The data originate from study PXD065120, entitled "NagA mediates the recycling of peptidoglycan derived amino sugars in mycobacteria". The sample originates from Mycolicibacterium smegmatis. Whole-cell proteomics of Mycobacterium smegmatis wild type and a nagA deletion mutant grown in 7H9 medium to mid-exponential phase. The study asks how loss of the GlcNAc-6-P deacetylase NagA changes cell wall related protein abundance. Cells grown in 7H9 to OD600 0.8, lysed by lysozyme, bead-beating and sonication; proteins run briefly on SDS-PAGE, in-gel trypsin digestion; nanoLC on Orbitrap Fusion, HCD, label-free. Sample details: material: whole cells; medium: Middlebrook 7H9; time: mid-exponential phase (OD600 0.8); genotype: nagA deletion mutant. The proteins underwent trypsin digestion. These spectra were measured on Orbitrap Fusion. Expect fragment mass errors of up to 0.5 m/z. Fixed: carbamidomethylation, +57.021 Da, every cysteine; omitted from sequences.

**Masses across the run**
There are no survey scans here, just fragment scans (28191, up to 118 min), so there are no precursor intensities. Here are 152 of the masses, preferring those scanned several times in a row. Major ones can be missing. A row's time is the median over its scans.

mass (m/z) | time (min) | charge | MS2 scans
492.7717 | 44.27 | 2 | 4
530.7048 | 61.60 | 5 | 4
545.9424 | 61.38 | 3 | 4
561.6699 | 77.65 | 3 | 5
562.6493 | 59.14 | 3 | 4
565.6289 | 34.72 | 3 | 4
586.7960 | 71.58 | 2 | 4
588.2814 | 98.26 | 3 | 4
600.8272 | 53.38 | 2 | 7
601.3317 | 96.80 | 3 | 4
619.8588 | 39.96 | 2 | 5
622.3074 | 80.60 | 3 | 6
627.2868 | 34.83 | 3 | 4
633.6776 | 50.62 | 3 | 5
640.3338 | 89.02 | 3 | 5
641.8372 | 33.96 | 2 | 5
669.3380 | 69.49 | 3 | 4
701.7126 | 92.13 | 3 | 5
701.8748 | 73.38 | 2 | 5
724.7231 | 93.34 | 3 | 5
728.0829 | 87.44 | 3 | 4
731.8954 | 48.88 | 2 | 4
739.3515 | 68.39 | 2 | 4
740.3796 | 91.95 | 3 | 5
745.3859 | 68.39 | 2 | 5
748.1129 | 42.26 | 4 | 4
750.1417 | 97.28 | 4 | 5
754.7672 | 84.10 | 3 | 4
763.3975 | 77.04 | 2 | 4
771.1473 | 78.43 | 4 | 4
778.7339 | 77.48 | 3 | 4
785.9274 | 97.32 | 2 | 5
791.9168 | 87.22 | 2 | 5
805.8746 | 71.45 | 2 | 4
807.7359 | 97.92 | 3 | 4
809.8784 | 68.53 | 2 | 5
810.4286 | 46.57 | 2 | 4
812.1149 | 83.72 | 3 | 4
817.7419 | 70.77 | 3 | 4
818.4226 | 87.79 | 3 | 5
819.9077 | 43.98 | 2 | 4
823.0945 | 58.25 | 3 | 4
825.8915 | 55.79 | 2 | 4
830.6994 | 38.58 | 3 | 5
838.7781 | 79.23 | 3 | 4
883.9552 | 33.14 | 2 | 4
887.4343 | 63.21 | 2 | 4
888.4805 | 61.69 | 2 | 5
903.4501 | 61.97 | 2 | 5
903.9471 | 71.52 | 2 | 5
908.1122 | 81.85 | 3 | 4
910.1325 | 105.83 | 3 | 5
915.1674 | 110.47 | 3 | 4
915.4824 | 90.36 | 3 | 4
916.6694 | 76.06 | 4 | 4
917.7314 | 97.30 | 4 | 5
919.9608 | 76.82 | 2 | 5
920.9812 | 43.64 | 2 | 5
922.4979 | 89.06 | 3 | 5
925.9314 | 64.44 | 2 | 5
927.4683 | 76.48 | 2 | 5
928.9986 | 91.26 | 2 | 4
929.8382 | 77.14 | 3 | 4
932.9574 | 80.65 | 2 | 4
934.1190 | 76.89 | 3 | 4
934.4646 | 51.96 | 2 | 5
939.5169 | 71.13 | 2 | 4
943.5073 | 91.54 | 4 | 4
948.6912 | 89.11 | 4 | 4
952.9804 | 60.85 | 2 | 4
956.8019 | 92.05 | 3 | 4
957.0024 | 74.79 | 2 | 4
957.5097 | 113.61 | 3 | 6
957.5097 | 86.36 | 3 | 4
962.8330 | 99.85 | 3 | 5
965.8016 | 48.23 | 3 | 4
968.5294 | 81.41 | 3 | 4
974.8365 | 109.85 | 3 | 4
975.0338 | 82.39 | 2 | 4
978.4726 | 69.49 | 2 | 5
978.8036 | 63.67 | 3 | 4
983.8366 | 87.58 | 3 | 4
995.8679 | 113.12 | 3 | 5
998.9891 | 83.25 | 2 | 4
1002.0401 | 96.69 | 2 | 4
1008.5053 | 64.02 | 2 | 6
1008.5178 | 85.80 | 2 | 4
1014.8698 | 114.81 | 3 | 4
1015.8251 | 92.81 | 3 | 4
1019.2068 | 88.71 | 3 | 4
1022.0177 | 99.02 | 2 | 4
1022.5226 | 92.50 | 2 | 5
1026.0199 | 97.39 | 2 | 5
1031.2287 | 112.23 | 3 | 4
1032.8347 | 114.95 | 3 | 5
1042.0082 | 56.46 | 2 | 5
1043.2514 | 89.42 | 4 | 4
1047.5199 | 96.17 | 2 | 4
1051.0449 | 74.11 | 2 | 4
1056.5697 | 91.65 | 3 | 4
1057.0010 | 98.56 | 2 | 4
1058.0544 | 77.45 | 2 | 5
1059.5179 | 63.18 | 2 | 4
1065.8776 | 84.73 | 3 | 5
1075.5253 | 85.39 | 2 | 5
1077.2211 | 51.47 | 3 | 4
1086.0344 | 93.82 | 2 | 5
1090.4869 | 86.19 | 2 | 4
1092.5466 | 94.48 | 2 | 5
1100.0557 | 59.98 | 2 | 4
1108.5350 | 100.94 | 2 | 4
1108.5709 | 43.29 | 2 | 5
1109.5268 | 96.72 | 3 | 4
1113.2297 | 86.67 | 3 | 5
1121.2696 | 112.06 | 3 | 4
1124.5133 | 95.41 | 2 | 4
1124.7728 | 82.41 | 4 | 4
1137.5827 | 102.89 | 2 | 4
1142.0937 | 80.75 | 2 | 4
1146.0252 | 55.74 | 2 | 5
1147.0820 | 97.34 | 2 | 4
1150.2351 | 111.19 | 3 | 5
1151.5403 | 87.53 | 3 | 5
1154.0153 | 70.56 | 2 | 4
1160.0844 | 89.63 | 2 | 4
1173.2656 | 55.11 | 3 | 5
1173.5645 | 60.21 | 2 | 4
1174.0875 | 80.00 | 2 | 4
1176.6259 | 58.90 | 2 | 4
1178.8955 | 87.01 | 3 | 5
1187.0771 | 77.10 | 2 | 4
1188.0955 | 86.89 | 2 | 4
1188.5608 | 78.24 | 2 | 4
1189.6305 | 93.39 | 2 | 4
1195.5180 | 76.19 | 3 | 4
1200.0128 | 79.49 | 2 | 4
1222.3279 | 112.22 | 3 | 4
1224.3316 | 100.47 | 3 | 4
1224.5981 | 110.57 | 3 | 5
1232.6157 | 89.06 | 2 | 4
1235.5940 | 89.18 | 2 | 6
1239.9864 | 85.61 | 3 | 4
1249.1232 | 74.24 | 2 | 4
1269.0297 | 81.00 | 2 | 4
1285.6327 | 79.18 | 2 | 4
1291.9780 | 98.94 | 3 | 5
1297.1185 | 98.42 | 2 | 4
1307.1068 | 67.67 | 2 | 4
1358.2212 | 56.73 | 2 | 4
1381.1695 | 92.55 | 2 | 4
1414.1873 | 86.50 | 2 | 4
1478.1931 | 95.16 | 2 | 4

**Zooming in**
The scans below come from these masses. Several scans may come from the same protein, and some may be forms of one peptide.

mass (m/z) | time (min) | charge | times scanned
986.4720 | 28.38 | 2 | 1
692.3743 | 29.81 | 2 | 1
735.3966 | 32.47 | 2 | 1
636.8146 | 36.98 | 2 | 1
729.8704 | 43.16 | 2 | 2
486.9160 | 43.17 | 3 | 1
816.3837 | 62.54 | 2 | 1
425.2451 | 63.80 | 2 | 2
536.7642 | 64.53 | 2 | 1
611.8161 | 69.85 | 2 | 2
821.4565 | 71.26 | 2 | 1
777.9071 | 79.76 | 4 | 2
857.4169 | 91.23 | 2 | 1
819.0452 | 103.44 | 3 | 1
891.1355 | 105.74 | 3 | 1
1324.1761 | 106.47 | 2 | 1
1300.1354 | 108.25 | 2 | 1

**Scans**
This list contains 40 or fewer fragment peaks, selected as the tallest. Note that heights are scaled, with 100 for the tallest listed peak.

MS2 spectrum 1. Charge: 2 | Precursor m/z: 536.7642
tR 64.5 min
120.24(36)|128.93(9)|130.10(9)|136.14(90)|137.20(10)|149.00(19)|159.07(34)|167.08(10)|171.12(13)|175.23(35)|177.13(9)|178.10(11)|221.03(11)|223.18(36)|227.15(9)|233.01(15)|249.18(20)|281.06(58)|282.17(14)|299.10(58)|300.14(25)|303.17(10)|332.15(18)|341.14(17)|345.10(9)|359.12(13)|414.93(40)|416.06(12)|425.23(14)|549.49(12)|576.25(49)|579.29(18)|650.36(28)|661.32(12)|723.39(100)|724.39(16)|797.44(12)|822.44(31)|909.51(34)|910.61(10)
Best candidate: YSVFSWQR (very high, 99%)
Source protein: Acetyl-/propionyl-coenzyme A carboxylase AccE5 (MSMEI_1768, I7F9I8)
Ion assignments:
120.24(36) = Imm-F|128.93(9) = ?|130.10(9) = ?|136.14(90) = ?|137.20(10) = ?|149.00(19) = ?|159.07(34) = Imm-W|167.08(10) = ?|171.12(13) = ?|175.23(35) = y1|177.13(9) = ?|178.10(11) = ?|221.03(11) = ?|223.18(36) = a2|227.15(9) = ?|233.01(15) = ?|249.18(20) = ?|281.06(58) = ?|282.17(14) = ?|299.10(58) = ?|300.14(25) = ?|303.17(10) = y2|332.15(18) = b3-H2O|341.14(17) = ?|345.10(9) = ?|359.12(13) = ?|414.93(40) = ?|416.06(12) = ?|425.23(14) = ?|549.49(12) = ?|576.25(49) = y4|579.29(18) = ?|650.36(28) = ?|661.32(12) = ?|723.39(100) = y5|724.39(16) = y5 isotope|797.44(12) = ?|822.44(31) = y6|909.51(34) = y7|910.61(10) = y7 isotope

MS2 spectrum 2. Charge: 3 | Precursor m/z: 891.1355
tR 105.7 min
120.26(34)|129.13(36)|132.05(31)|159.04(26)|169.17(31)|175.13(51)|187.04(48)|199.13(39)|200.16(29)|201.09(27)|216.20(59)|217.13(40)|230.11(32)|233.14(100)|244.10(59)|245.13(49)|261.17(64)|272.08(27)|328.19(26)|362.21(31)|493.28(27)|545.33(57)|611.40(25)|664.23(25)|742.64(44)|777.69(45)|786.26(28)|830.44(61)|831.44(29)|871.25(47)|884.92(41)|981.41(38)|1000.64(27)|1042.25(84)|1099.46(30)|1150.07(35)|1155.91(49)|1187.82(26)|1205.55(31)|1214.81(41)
Best candidate: IFTPFFTTKPFGEGTGLGLDLAWR (high, 90%)
Source protein: histidine kinase (MSMEG_1515, A0QSK9)
Ion assignments:
120.26(34) = Imm-F|129.13(36) = ?|132.05(31) = ?|159.04(26) = Imm-W|169.17(31) = ?|175.13(51) = y1|187.04(48) = ?|199.13(39) = ?|200.16(29) = ?|201.09(27) = ?|216.20(59) = ?|217.13(40) = ?|230.11(32) = ?|233.14(100) = a2|244.10(59) = ?|245.13(49) = ?|261.17(64) = b2|272.08(27) = ?|328.19(26) = ?|362.21(31) = b3|493.28(27) = ?|545.33(57) = y4|611.40(25) = ?|664.23(25) = ?|742.64(44) = ?|777.69(45) = ?|786.26(28) = b14++ or y15-H2O++|830.44(61) = y7|831.44(29) = y7 isotope|871.25(47) = ?|884.92(41) = ?|981.41(38) = ?|1000.64(27) = y9|1042.25(84) = ?|1099.46(30) = ?|1150.07(35) = ?|1155.91(49) = y21++ or b22++|1187.82(26) = ?|1205.55(31) = ?|1214.81(41) = ?

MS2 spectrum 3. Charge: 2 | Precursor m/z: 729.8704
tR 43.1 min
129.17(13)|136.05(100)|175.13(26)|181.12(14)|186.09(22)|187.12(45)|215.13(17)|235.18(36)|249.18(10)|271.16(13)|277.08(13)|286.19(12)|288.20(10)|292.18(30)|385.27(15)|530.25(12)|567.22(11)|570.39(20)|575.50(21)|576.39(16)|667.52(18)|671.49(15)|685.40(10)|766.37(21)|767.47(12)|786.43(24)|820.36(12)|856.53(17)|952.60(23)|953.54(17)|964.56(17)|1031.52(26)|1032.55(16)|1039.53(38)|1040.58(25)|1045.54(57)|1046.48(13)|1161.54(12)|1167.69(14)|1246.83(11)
Best candidate: GAYQSADVHELLR (very high, 99%)
Source protein: histidine kinase (MSMEG_1515, A0QSK9)
Ion assignments:
129.17(13) = b2|136.05(100) = Imm-Y|175.13(26) = y1|181.12(14) = ?|186.09(22) = ?|187.12(45) = ?|215.13(17) = ?|235.18(36) = ?|249.18(10) = ?|271.16(13) = y2-NH3|277.08(13) = ?|286.19(12) = ?|288.20(10) = y2|292.18(30) = b3|385.27(15) = ?|530.25(12) = ?|567.22(11) = ?|570.39(20) = ?|575.50(21) = y10-H2O++|576.39(16) = ?|667.52(18) = y5|671.49(15) = ?|685.40(10) = ?|766.37(21) = y6|767.47(12) = y6 isotope|786.43(24) = ?|820.36(12) = ?|856.53(17) = ?|952.60(23) = y8|953.54(17) = y8 isotope|964.56(17) = ?|1031.52(26) = ?|1032.55(16) = ?|1039.53(38) = y9|1040.58(25) = y9 isotope|1045.54(57) = ?|1046.48(13) = ?|1161.54(12) = ?|1167.69(14) = y10|1246.83(11) = ?

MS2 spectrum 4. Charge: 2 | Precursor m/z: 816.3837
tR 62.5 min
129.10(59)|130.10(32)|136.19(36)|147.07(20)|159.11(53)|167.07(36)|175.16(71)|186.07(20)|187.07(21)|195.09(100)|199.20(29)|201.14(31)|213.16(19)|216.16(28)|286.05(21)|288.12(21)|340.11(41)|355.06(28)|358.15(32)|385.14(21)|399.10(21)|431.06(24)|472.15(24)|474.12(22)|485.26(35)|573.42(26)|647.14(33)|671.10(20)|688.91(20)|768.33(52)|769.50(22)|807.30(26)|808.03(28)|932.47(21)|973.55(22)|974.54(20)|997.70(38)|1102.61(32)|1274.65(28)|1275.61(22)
Best candidate: HGYNYNDIAVFYR (very high, 99%)
Source protein: ATP-dependent DNA helicase (pcrA, A0R3N3)
Ion assignments:
129.10(59) = ?|130.10(32) = ?|136.19(36) = Imm-Y|147.07(20) = ?|159.11(53) = ?|167.07(36) = a2|175.16(71) = y1|186.07(20) = ?|187.07(21) = ?|195.09(100) = b2|199.20(29) = ?|201.14(31) = ?|213.16(19) = ?|216.16(28) = ?|286.05(21) = ?|288.12(21) = ?|340.11(41) = b3-H2O|355.06(28) = ?|358.15(32) = b3|385.14(21) = ?|399.10(21) = ?|431.06(24) = ?|472.15(24) = b4|474.12(22) = ?|485.26(35) = y3|573.42(26) = ?|647.14(33) = ?|671.10(20) = ?|688.91(20) = ?|768.33(52) = y6|769.50(22) = y6 isotope|807.30(26) = precursor-H2O++|808.03(28) = ?|932.47(21) = ?|973.55(22) = ?|974.54(20) = ?|997.70(38) = y8|1102.61(32) = ?|1274.65(28) = y10|1275.61(22) = y10 isotope

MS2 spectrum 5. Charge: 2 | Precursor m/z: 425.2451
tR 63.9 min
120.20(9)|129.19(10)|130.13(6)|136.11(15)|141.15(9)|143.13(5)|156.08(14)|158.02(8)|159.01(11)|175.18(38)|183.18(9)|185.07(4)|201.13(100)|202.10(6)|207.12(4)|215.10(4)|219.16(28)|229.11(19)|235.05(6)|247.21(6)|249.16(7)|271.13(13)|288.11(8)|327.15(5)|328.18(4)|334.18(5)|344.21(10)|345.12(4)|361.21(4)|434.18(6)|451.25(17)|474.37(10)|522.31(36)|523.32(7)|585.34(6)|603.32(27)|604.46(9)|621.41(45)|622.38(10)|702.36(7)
Best candidate: DIVAYLR (very high, 99%)
Source protein: ATP-dependent DNA helicase (pcrA, A0R3N3)
Ion assignments:
120.20(9) = ?|129.19(10) = ?|130.13(6) = ?|136.11(15) = Imm-Y|141.15(9) = ?|143.13(5) = ?|156.08(14) = ?|158.02(8) = y1-NH3|159.01(11) = ?|175.18(38) = y1|183.18(9) = ?|185.07(4) = ?|201.13(100) = a2|202.10(6) = ?|207.12(4) = ?|215.10(4) = ?|219.16(28) = ?|229.11(19) = b2|235.05(6) = ?|247.21(6) = ?|249.16(7) = ?|271.13(13) = y2-NH3|288.11(8) = y2|327.15(5) = ?|328.18(4) = b3|334.18(5) = ?|344.21(10) = ?|345.12(4) = ?|361.21(4) = ?|434.18(6) = y3-NH3|451.25(17) = y3|474.37(10) = ?|522.31(36) = y4|523.32(7) = y4 isotope|585.34(6) = ?|603.32(27) = y5-H2O|604.46(9) = y5-H2O isotope|621.41(45) = y5|622.38(10) = y5 isotope|702.36(7) = ?

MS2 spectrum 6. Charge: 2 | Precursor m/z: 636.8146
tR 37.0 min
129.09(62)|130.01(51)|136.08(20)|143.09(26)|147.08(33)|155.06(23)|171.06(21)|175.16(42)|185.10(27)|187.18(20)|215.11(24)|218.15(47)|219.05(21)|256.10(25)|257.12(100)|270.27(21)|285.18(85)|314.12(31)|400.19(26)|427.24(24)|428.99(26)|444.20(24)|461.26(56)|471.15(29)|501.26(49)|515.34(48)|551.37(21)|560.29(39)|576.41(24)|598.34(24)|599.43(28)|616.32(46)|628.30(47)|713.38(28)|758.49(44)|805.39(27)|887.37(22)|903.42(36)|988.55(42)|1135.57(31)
Best candidate: HFDVVDVQDAK (very high, 99%)
Source protein: SnoaL-like domain-containing protein (MSMEG_2000, A0QTX6)
Ion assignments:
129.09(62) = y1-H2O|130.01(51) = ?|136.08(20) = ?|143.09(26) = ?|147.08(33) = y1|155.06(23) = ?|171.06(21) = ?|175.16(42) = ?|185.10(27) = ?|187.18(20) = ?|215.11(24) = ?|218.15(47) = y2|219.05(21) = ?|256.10(25) = ?|257.12(100) = a2|270.27(21) = ?|285.18(85) = b2|314.12(31) = ?|400.19(26) = b3|427.24(24) = ?|428.99(26) = ?|444.20(24) = y4-NH3|461.26(56) = y4|471.15(29) = ?|501.26(49) = ?|515.34(48) = ?|551.37(21) = ?|560.29(39) = y5|576.41(24) = ?|598.34(24) = b5|599.43(28) = ?|616.32(46) = ?|628.30(47) = precursor-H2O++|713.38(28) = b6|758.49(44) = ?|805.39(27) = ?|887.37(22) = ?|903.42(36) = ?|988.55(42) = y9|1135.57(31) = y10

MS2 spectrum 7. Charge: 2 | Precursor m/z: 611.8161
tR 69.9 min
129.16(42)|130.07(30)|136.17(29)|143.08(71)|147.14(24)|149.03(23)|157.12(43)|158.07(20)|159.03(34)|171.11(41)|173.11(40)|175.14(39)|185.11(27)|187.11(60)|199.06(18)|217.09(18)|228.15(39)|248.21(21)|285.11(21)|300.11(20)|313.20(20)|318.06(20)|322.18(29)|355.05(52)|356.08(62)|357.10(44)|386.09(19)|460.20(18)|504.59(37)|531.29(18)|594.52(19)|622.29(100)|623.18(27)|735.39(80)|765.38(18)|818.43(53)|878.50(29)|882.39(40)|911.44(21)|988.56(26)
Best candidate: GLGLM[+15.9949]IGNEFR (very high, 99%)
Source protein: (S)-3-amino-2-methylpropionate transaminase (MSMEI_2427, I7FBL3)
Ion assignments:
129.16(42) = ?|130.07(30) = ?|136.17(29) = ?|143.08(71) = a2|147.14(24) = ?|149.03(23) = ?|157.12(43) = y1-H2O|158.07(20) = ?|159.03(34) = ?|171.11(41) = b2|173.11(40) = ?|175.14(39) = y1|185.11(27) = ?|187.11(60) = ?|199.06(18) = ?|217.09(18) = ?|228.15(39) = b3|248.21(21) = ?|285.11(21) = ?|300.11(20) = ?|313.20(20) = a4|318.06(20) = ?|322.18(29) = y2|355.05(52) = ?|356.08(62) = ?|357.10(44) = ?|386.09(19) = ?|460.20(18) = ?|504.59(37) = ?|531.29(18) = ?|594.52(19) = ?|622.29(100) = y5|623.18(27) = y5 isotope|735.39(80) = y6|765.38(18) = ?|818.43(53) = ?|878.50(29) = ?|882.39(40) = y7|911.44(21) = ?|988.56(26) = ?

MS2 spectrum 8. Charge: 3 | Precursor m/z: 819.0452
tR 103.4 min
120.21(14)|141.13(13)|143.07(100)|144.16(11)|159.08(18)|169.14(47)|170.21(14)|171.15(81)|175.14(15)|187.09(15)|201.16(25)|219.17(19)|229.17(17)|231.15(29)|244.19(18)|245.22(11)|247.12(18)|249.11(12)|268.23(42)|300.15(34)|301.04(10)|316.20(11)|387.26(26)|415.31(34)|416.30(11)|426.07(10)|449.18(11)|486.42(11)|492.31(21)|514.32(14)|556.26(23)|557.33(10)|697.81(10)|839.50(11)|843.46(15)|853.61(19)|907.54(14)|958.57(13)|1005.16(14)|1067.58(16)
Best candidate: GLEFPAVFVTGWEDGM[+15.9949]FPHM[+15.9949]R (high, 90%)
Source protein: ATP-dependent DNA helicase (pcrA, A0R3N3)
Ion assignments:
120.21(14) = Imm-F|141.13(13) = ?|143.07(100) = a2|144.16(11) = ?|159.08(18) = Imm-W|169.14(47) = ?|170.21(14) = ?|171.15(81) = b2|175.14(15) = y1|187.09(15) = ?|201.16(25) = ?|219.17(19) = ?|229.17(17) = ?|231.15(29) = ?|244.19(18) = ?|245.22(11) = ?|247.12(18) = ?|249.11(12) = ?|268.23(42) = ?|300.15(34) = b3|301.04(10) = ?|316.20(11) = ?|387.26(26) = ?|415.31(34) = ?|416.30(11) = ?|426.07(10) = ?|449.18(11) = ?|486.42(11) = ?|492.31(21) = ?|514.32(14) = ?|556.26(23) = y4|557.33(10) = y4 isotope|697.81(10) = y11++|839.50(11) = ?|843.46(15) = b8-H2O|853.61(19) = ?|907.54(14) = y7|958.57(13) = ?|1005.16(14) = y17++|1067.58(16) = b19++

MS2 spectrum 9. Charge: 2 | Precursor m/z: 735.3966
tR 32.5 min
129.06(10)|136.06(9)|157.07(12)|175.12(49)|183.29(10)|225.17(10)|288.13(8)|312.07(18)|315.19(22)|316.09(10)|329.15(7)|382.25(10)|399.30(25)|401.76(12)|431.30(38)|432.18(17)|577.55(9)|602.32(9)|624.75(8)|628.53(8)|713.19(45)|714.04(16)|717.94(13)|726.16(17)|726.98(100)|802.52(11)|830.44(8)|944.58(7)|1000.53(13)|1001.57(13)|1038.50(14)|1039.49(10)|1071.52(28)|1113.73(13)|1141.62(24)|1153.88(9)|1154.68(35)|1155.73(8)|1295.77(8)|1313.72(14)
Best candidate: RIEAPTPAYAAPGR (high, 90%)
Source protein: ATP-dependent DNA helicase (pcrA, A0R3N3)
Ion assignments:
129.06(10) = a1|136.06(9) = Imm-Y|157.07(12) = y1-H2O|175.12(49) = y1|183.29(10) = ?|225.17(10) = ?|288.13(8) = ?|312.07(18) = ?|315.19(22) = ?|316.09(10) = ?|329.15(7) = y3|382.25(10) = b3-NH3 or y4-H2O|399.30(25) = b3|401.76(12) = y8++|431.30(38) = ?|432.18(17) = ?|577.55(9) = ?|602.32(9) = ?|624.75(8) = ?|628.53(8) = ?|713.19(45) = ?|714.04(16) = ?|717.94(13) = ?|726.16(17) = precursor-H2O++|726.98(100) = ?|802.52(11) = y8|830.44(8) = ?|944.58(7) = ?|1000.53(13) = y10|1001.57(13) = ?|1038.50(14) = ?|1039.49(10) = ?|1071.52(28) = y11|1113.73(13) = ?|1141.62(24) = b11|1153.88(9) = ?|1154.68(35) = ?|1155.73(8) = ?|1295.77(8) = ?|1313.72(14) = y13

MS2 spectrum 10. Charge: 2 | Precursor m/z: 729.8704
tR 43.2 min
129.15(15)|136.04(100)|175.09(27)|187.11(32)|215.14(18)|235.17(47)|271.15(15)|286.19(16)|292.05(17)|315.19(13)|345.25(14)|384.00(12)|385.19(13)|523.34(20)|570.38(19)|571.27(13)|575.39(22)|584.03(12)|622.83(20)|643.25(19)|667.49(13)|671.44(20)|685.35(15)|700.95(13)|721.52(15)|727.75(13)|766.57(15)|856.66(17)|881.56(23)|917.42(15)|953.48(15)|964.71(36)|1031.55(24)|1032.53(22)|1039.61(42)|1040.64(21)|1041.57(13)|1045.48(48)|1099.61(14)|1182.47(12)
The same precursor as scan 3 and at about the same time. The peaks in common include scan 3's b2, b3, y1, y5, y6 and y9.
Best candidate: GAYQSADVHELLR (very high, 99%)
Source protein: histidine kinase (MSMEG_1515, A0QSK9)
Ion assignments:
129.15(15) = b2|136.04(100) = Imm-Y|175.09(27) = y1|187.11(32) = ?|215.14(18) = ?|235.17(47) = ?|271.15(15) = y2-NH3|286.19(16) = ?|292.05(17) = b3|315.19(13) = ?|345.25(14) = ?|384.00(12) = y6++|385.19(13) = ?|523.34(20) = ?|570.38(19) = ?|571.27(13) = ?|575.39(22) = y10-H2O++|584.03(12) = ?|622.83(20) = ?|643.25(19) = ?|667.49(13) = y5|671.44(20) = ?|685.35(15) = ?|700.95(13) = ?|721.52(15) = ?|727.75(13) = ?|766.57(15) = y6|856.66(17) = ?|881.56(23) = y7|917.42(15) = ?|953.48(15) = ?|964.71(36) = ?|1031.55(24) = ?|1032.53(22) = ?|1039.61(42) = y9|1040.64(21) = y9 isotope|1041.57(13) = ?|1045.48(48) = ?|1099.61(14) = ?|1182.47(12) = ?

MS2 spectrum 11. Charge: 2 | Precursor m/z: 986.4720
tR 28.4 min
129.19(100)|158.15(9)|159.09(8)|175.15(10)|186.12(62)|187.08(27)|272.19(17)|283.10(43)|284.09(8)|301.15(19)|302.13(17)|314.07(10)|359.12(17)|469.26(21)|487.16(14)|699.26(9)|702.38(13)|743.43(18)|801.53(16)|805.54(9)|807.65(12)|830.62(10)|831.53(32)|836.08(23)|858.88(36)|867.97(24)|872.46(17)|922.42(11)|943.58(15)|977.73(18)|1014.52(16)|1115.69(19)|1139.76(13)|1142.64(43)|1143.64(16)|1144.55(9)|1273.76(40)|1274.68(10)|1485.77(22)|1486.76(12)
Best candidate: DADGKPDGTTAAAVQQEAAR (very high, 99%)
Source protein: (S)-3-amino-2-methylpropionate transaminase (MSMEI_2427, I7FBL3)
Ion assignments:
129.19(100) = ?|158.15(9) = y1-NH3|159.09(8) = ?|175.15(10) = y1|186.12(62) = ?|187.08(27) = b2|272.19(17) = ?|283.10(43) = ?|284.09(8) = ?|301.15(19) = ?|302.13(17) = b3|314.07(10) = ?|359.12(17) = b4|469.26(21) = b5-H2O|487.16(14) = b5|699.26(9) = b7|702.38(13) = y6|743.43(18) = y15++|801.53(16) = y7|805.54(9) = ?|807.65(12) = y16++|830.62(10) = ?|831.53(32) = ?|836.08(23) = y17++|858.88(36) = ?|867.97(24) = ?|872.46(17) = y8|922.42(11) = ?|943.58(15) = y9|977.73(18) = precursor-H2O++|1014.52(16) = y10|1115.69(19) = y11|1139.76(13) = ?|1142.64(43) = ?|1143.64(16) = ?|1144.55(9) = ?|1273.76(40) = y13|1274.68(10) = y13 isotope|1485.77(22) = y15|1486.76(12) = y15 isotope

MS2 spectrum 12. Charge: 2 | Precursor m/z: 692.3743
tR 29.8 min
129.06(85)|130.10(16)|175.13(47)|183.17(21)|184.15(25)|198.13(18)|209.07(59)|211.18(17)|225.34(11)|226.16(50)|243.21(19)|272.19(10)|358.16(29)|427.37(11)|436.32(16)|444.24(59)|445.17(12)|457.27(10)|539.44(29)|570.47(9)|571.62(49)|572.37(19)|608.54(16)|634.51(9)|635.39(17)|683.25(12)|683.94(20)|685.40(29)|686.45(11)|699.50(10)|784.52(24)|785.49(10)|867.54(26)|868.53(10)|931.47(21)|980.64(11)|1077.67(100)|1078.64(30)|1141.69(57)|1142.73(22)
Best candidate: NKPLM[+15.9949]VLQPGDR (very high, 99%)
Source protein: ATP-dependent DNA helicase (pcrA, A0R3N3)
Ion assignments:
129.06(85) = ?|130.10(16) = ?|175.13(47) = y1|183.17(21) = ?|184.15(25) = ?|198.13(18) = ?|209.07(59) = ?|211.18(17) = ?|225.34(11) = ?|226.16(50) = b2-NH3|243.21(19) = b2|272.19(10) = y2-H2O|358.16(29) = ?|427.37(11) = ?|436.32(16) = b4-NH3|444.24(59) = y4|445.17(12) = y4 isotope|457.27(10) = y8-H2O++|539.44(29) = ?|570.47(9) = ?|571.62(49) = y10++|572.37(19) = y5|608.54(16) = ?|634.51(9) = ?|635.39(17) = y11++|683.25(12) = precursor-H2O++|683.94(20) = ?|685.40(29) = y6|686.45(11) = y6 isotope|699.50(10) = b6|784.52(24) = y7|785.49(10) = y7 isotope|867.54(26) = ?|868.53(10) = ?|931.47(21) = y8|980.64(11) = ?|1077.67(100) = b10-NH3|1078.64(30) = b10-NH3 isotope|1141.69(57) = y10|1142.73(22) = y10 isotope

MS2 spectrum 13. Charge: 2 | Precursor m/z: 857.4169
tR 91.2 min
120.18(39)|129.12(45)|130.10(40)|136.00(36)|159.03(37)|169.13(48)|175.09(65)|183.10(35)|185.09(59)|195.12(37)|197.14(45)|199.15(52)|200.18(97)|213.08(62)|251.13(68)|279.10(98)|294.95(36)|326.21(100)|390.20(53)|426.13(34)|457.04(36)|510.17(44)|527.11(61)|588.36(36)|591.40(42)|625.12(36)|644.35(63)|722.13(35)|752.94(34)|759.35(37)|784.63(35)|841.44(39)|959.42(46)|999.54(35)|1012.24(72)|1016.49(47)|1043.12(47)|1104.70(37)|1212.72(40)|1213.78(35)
Best candidate: MFFANSGSEAIEAALR (high, 90%)
Source protein: (S)-3-amino-2-methylpropionate transaminase (MSMEI_2427, I7FBL3)
Ion assignments:
120.18(39) = Imm-F|129.12(45) = ?|130.10(40) = ?|136.00(36) = ?|159.03(37) = ?|169.13(48) = ?|175.09(65) = y1|183.10(35) = ?|185.09(59) = ?|195.12(37) = ?|197.14(45) = ?|199.15(52) = ?|200.18(97) = ?|213.08(62) = ?|251.13(68) = a2|279.10(98) = b2|294.95(36) = ?|326.21(100) = ?|390.20(53) = ?|426.13(34) = b3|457.04(36) = ?|510.17(44) = ?|527.11(61) = ?|588.36(36) = ?|591.40(42) = ?|625.12(36) = ?|644.35(63) = ?|722.13(35) = ?|752.94(34) = ?|759.35(37) = ?|784.63(35) = ?|841.44(39) = ?|959.42(46) = y9|999.54(35) = ?|1012.24(72) = ?|1016.49(47) = y10|1043.12(47) = ?|1104.70(37) = ?|1212.72(40) = ?|1213.78(35) = ?

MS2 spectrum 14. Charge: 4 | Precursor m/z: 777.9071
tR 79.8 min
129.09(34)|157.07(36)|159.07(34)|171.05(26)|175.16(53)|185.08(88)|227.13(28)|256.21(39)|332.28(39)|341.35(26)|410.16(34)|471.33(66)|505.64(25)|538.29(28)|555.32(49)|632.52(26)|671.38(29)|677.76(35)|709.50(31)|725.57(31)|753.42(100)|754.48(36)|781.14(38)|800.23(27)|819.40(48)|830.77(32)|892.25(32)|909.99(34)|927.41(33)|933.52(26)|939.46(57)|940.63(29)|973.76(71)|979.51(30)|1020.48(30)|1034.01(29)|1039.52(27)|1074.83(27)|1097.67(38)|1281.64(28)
Best candidate: VLRGEPTPEEM[+15.9949]AALM[+15.9949]AVLASAGGGPAEPVKK (high, 90%)
Source protein: Acetyl-/propionyl-coenzyme A carboxylase AccE5 (MSMEI_1768, I7F9I8)
Ion assignments:
129.09(34) = y1-H2O|157.07(36) = ?|159.07(34) = ?|171.05(26) = ?|175.16(53) = ?|185.08(88) = a2 or b3++|227.13(28) = ?|256.21(39) = ?|332.28(39) = ?|341.35(26) = a3|410.16(34) = ?|471.33(66) = y4|505.64(25) = y11++|538.29(28) = b5-NH3|555.32(49) = b5|632.52(26) = ?|671.38(29) = y6|677.76(35) = ?|709.50(31) = ?|725.57(31) = ?|753.42(100) = b7|754.48(36) = b7 isotope|781.14(38) = ?|800.23(27) = y17++|819.40(48) = ?|830.77(32) = ?|892.25(32) = y19++|909.99(34) = ?|927.41(33) = y20++|933.52(26) = ?|939.46(57) = y10|940.63(29) = y10 isotope|973.76(71) = ?|979.51(30) = b9|1020.48(30) = ?|1034.01(29) = ?|1039.52(27) = ?|1074.83(27) = ?|1097.67(38) = y12|1281.64(28) = y14

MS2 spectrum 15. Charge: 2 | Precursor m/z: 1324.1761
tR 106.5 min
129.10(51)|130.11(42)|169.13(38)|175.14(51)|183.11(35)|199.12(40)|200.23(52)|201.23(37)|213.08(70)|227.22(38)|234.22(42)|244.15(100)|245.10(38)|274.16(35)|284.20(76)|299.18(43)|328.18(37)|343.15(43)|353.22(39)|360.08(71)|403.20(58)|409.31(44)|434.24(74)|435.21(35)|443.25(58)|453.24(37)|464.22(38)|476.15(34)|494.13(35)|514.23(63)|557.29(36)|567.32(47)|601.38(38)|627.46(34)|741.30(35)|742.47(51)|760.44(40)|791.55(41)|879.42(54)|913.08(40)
Best candidate: APDFTIDSTQIAGGAQGLLDEISISK (low, 60%); something else (low, 40%)
Source protein: UPF0409 lipoprotein (MSMEI_5270, I7FS93), if the peptide is right
Ion assignments:
129.10(51) = ?|130.11(42) = ?|169.13(38) = b2|175.14(51) = ?|183.11(35) = ?|199.12(40) = ?|200.23(52) = ?|201.23(37) = ?|213.08(70) = ?|227.22(38) = ?|234.22(42) = y2|244.15(100) = ?|245.10(38) = ?|274.16(35) = ?|284.20(76) = b3|299.18(43) = ?|328.18(37) = ?|343.15(43) = ?|353.22(39) = ?|360.08(71) = ?|403.20(58) = ?|409.31(44) = ?|434.24(74) = y4|435.21(35) = ?|443.25(58) = ?|453.24(37) = ?|464.22(38) = ?|476.15(34) = ?|494.13(35) = ?|514.23(63) = ?|557.29(36) = ?|567.32(47) = ?|601.38(38) = ?|627.46(34) = ?|741.30(35) = ?|742.47(51) = ?|760.44(40) = b7|791.55(41) = y7|879.42(54) = ?|913.08(40) = ?

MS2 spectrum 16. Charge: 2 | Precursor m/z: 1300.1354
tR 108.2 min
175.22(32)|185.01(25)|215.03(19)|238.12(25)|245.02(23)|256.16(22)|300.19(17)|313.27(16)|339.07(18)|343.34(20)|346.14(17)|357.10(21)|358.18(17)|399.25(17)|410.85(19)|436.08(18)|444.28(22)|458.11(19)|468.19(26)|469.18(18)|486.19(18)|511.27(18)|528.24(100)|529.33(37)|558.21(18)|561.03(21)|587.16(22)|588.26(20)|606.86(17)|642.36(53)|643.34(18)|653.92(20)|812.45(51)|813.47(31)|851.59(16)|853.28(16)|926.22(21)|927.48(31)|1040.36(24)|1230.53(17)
Best candidate: [+42.0106]-TSPSATPFAAETDQLLDGLNPQQR (high, 90%)
Source protein: ATP-dependent DNA helicase (pcrA, A0R3N3)
Ion assignments:
175.22(32) = y1|185.01(25) = ?|215.03(19) = ?|238.12(25) = ?|245.02(23) = ?|256.16(22) = ?|300.19(17) = a3|313.27(16) = ?|339.07(18) = ?|343.34(20) = ?|346.14(17) = ?|357.10(21) = ?|358.18(17) = ?|399.25(17) = ?|410.85(19) = ?|436.08(18) = ?|444.28(22) = ?|458.11(19) = a5|468.19(26) = b5-H2O|469.18(18) = ?|486.19(18) = b5|511.27(18) = y4-NH3|528.24(100) = y4|529.33(37) = y4 isotope|558.21(18) = ?|561.03(21) = ?|587.16(22) = b6|588.26(20) = ?|606.86(17) = ?|642.36(53) = y5|643.34(18) = y5 isotope|653.92(20) = ?|812.45(51) = y7|813.47(31) = y7 isotope|851.59(16) = ?|853.28(16) = ?|926.22(21) = ?|927.48(31) = y8|1040.36(24) = y9|1230.53(17) = ?

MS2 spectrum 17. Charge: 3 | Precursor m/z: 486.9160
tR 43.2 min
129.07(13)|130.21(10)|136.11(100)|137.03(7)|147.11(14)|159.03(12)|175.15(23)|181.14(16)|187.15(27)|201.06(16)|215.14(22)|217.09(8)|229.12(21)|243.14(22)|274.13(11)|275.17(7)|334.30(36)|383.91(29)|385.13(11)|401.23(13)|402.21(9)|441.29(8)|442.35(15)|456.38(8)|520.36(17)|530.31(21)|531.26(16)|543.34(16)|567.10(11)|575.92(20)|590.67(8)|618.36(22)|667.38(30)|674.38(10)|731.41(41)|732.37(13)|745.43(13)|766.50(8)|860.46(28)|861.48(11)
Same neutral mass as scan 3, in a different charge state and at about the same time. The peaks in common include scan 3's b2, y1, y5 and y6.
Best candidate: GAYQSADVHELLR (very high, 99%)
Source protein: histidine kinase (MSMEG_1515, A0QSK9)
Ion assignments:
129.07(13) = b2|130.21(10) = ?|136.11(100) = Imm-Y|137.03(7) = ?|147.11(14) = ?|159.03(12) = ?|175.15(23) = y1|181.14(16) = ?|187.15(27) = ?|201.06(16) = ?|215.14(22) = ?|217.09(8) = ?|229.12(21) = ?|243.14(22) = ?|274.13(11) = b3-H2O|275.17(7) = ?|334.30(36) = y5++|383.91(29) = y6++|385.13(11) = ?|401.23(13) = y3|402.21(9) = ?|441.29(8) = y7++|442.35(15) = ?|456.38(8) = b9-H2O++|520.36(17) = y9++|530.31(21) = y4|531.26(16) = ?|543.34(16) = ?|567.10(11) = ?|575.92(20) = ?|590.67(8) = ?|618.36(22) = ?|667.38(30) = y5|674.38(10) = ?|731.41(41) = ?|732.37(13) = ?|745.43(13) = ?|766.50(8) = y6|860.46(28) = ?|861.48(11) = ?

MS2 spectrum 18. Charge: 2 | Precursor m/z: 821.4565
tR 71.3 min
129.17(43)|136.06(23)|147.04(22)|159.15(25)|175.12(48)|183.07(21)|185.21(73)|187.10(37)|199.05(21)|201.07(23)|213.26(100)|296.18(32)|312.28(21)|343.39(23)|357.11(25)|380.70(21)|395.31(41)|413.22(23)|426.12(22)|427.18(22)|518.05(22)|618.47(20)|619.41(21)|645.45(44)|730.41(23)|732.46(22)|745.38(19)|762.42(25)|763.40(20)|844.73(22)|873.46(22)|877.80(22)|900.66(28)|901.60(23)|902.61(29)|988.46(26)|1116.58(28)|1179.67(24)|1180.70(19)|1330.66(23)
Best candidate: VLVTIQDEVAEQVAK (very high, 99%)
Source protein: histidine kinase (MSMEG_1515, A0QSK9)
Ion assignments:
129.17(43) = y1-H2O|136.06(23) = ?|147.04(22) = y1|159.15(25) = ?|175.12(48) = ?|183.07(21) = ?|185.21(73) = a2|187.10(37) = ?|199.05(21) = ?|201.07(23) = y2-NH3|213.26(100) = b2|296.18(32) = ?|312.28(21) = b3|343.39(23) = ?|357.11(25) = ?|380.70(21) = ?|395.31(41) = b4-H2O|413.22(23) = b4|426.12(22) = ?|427.18(22) = ?|518.05(22) = ?|618.47(20) = ?|619.41(21) = ?|645.45(44) = y6|730.41(23) = ?|732.46(22) = ?|745.38(19) = ?|762.42(25) = ?|763.40(20) = ?|844.73(22) = ?|873.46(22) = y8|877.80(22) = ?|900.66(28) = ?|901.60(23) = ?|902.61(29) = ?|988.46(26) = y9|1116.58(28) = y10|1179.67(24) = b11-H2O|1180.70(19) = b11-H2O isotope|1330.66(23) = y12

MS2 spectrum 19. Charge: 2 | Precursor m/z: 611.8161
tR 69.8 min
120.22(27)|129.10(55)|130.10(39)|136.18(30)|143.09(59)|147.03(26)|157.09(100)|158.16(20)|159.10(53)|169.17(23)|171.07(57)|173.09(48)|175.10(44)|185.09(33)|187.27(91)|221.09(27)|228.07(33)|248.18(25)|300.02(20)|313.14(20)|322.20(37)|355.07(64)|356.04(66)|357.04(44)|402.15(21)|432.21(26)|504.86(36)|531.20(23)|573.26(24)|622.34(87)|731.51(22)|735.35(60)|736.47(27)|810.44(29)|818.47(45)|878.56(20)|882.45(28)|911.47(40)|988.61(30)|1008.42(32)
Same precursor as scan 7 and at about the same time. The peaks in common include scan 7's b2, b3, y1, y2, y5, y6 and y7.
Best candidate: GLGLM[+15.9949]IGNEFR (very high, 99%)
Source protein: (S)-3-amino-2-methylpropionate transaminase (MSMEI_2427, I7FBL3)
Ion assignments:
120.22(27) = Imm-F|129.10(55) = ?|130.10(39) = ?|136.18(30) = ?|143.09(59) = a2|147.03(26) = ?|157.09(100) = y1-H2O|158.16(20) = ?|159.10(53) = ?|169.17(23) = ?|171.07(57) = b2|173.09(48) = ?|175.10(44) = y1|185.09(33) = ?|187.27(91) = ?|221.09(27) = ?|228.07(33) = b3|248.18(25) = ?|300.02(20) = ?|313.14(20) = a4|322.20(37) = y2|355.07(64) = ?|356.04(66) = ?|357.04(44) = ?|402.15(21) = ?|432.21(26) = ?|504.86(36) = ?|531.20(23) = ?|573.26(24) = ?|622.34(87) = y5|731.51(22) = ?|735.35(60) = y6|736.47(27) = y6 isotope|810.44(29) = ?|818.47(45) = ?|878.56(20) = ?|882.45(28) = y7|911.47(40) = ?|988.61(30) = ?|1008.42(32) = ?

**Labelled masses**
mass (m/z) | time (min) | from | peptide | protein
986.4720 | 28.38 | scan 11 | DADGKPDGTTAAAVQQEAAR | (S)-3-amino-2-methylpropionate transaminase (I7FBL3)
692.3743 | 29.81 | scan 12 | NKPLM[+15.9949]VLQPGDR | pcrA
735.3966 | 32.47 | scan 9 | RIEAPTPAYAAPGR | pcrA
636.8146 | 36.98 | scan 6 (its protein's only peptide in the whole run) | HFDVVDVQDAK | SnoaL-like domain-containing protein (A0QTX6) (rests on one peptide)
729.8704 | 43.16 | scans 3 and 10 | GAYQSADVHELLR | histidine kinase (A0QSK9)
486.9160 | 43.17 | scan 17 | GAYQSADVHELLR | histidine kinase (A0QSK9)
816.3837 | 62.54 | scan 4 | HGYNYNDIAVFYR | pcrA
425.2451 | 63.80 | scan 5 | DIVAYLR | pcrA
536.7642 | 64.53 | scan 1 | YSVFSWQR | Acetyl-/propionyl-coenzyme A carboxylase AccE5 (I7F9I8)
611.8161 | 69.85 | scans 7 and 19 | GLGLM[+15.9949]IGNEFR | (S)-3-amino-2-methylpropionate transaminase (I7FBL3)
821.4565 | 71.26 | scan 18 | VLVTIQDEVAEQVAK | histidine kinase (A0QSK9)
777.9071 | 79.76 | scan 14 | VLRGEPTPEEM[+15.9949]AALM[+15.9949]AVLASAGGGPAEPVKK | Acetyl-/propionyl-coenzyme A carboxylase AccE5 (I7F9I8)
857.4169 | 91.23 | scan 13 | MFFANSGSEAIEAALR | (S)-3-amino-2-methylpropionate transaminase (I7FBL3)
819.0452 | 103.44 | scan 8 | GLEFPAVFVTGWEDGM[+15.9949]FPHM[+15.9949]R | pcrA
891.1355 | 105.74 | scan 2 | IFTPFFTTKPFGEGTGLGLDLAWR | histidine kinase (A0QSK9)
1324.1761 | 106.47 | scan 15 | APDFTIDSTQIAGGAQGLLDEISISK (uncertain) | UPF0409 lipoprotein (I7FS93), if the peptide is right
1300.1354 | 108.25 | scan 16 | [+42.0106]-TSPSATPFAAETDQLLDGLNPQQR | pcrA

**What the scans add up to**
- Scans 1 and 14: 2 peptides of Acetyl-/propionyl-coenzyme A carboxylase AccE5 (MSMEI_1768, I7F9I8). These scans cover residues 32-62 and 76-83 of its 94 residues.
- Scans 2, 3, 10, 17 and 18: 3 peptides of histidine kinase (MSMEG_1515, A0QSK9). These scans cover residues 205-219, 329-341 and 429-452 of its 490 residues.
- Scans 4, 5, 8, 9, 12 and 16: 6 peptides of ATP-dependent DNA helicase (pcrA, A0R3N3). These scans cover residues 2-25, 368-380, 415-421, 607-627, 688-701 and 727-738 of its 783 residues.
- Scans 7, 11, 13 and 19: 3 peptides of (S)-3-amino-2-methylpropionate transaminase (MSMEI_2427, I7FBL3). These scans cover residues 93-108 and 343-373 of its 417 residues.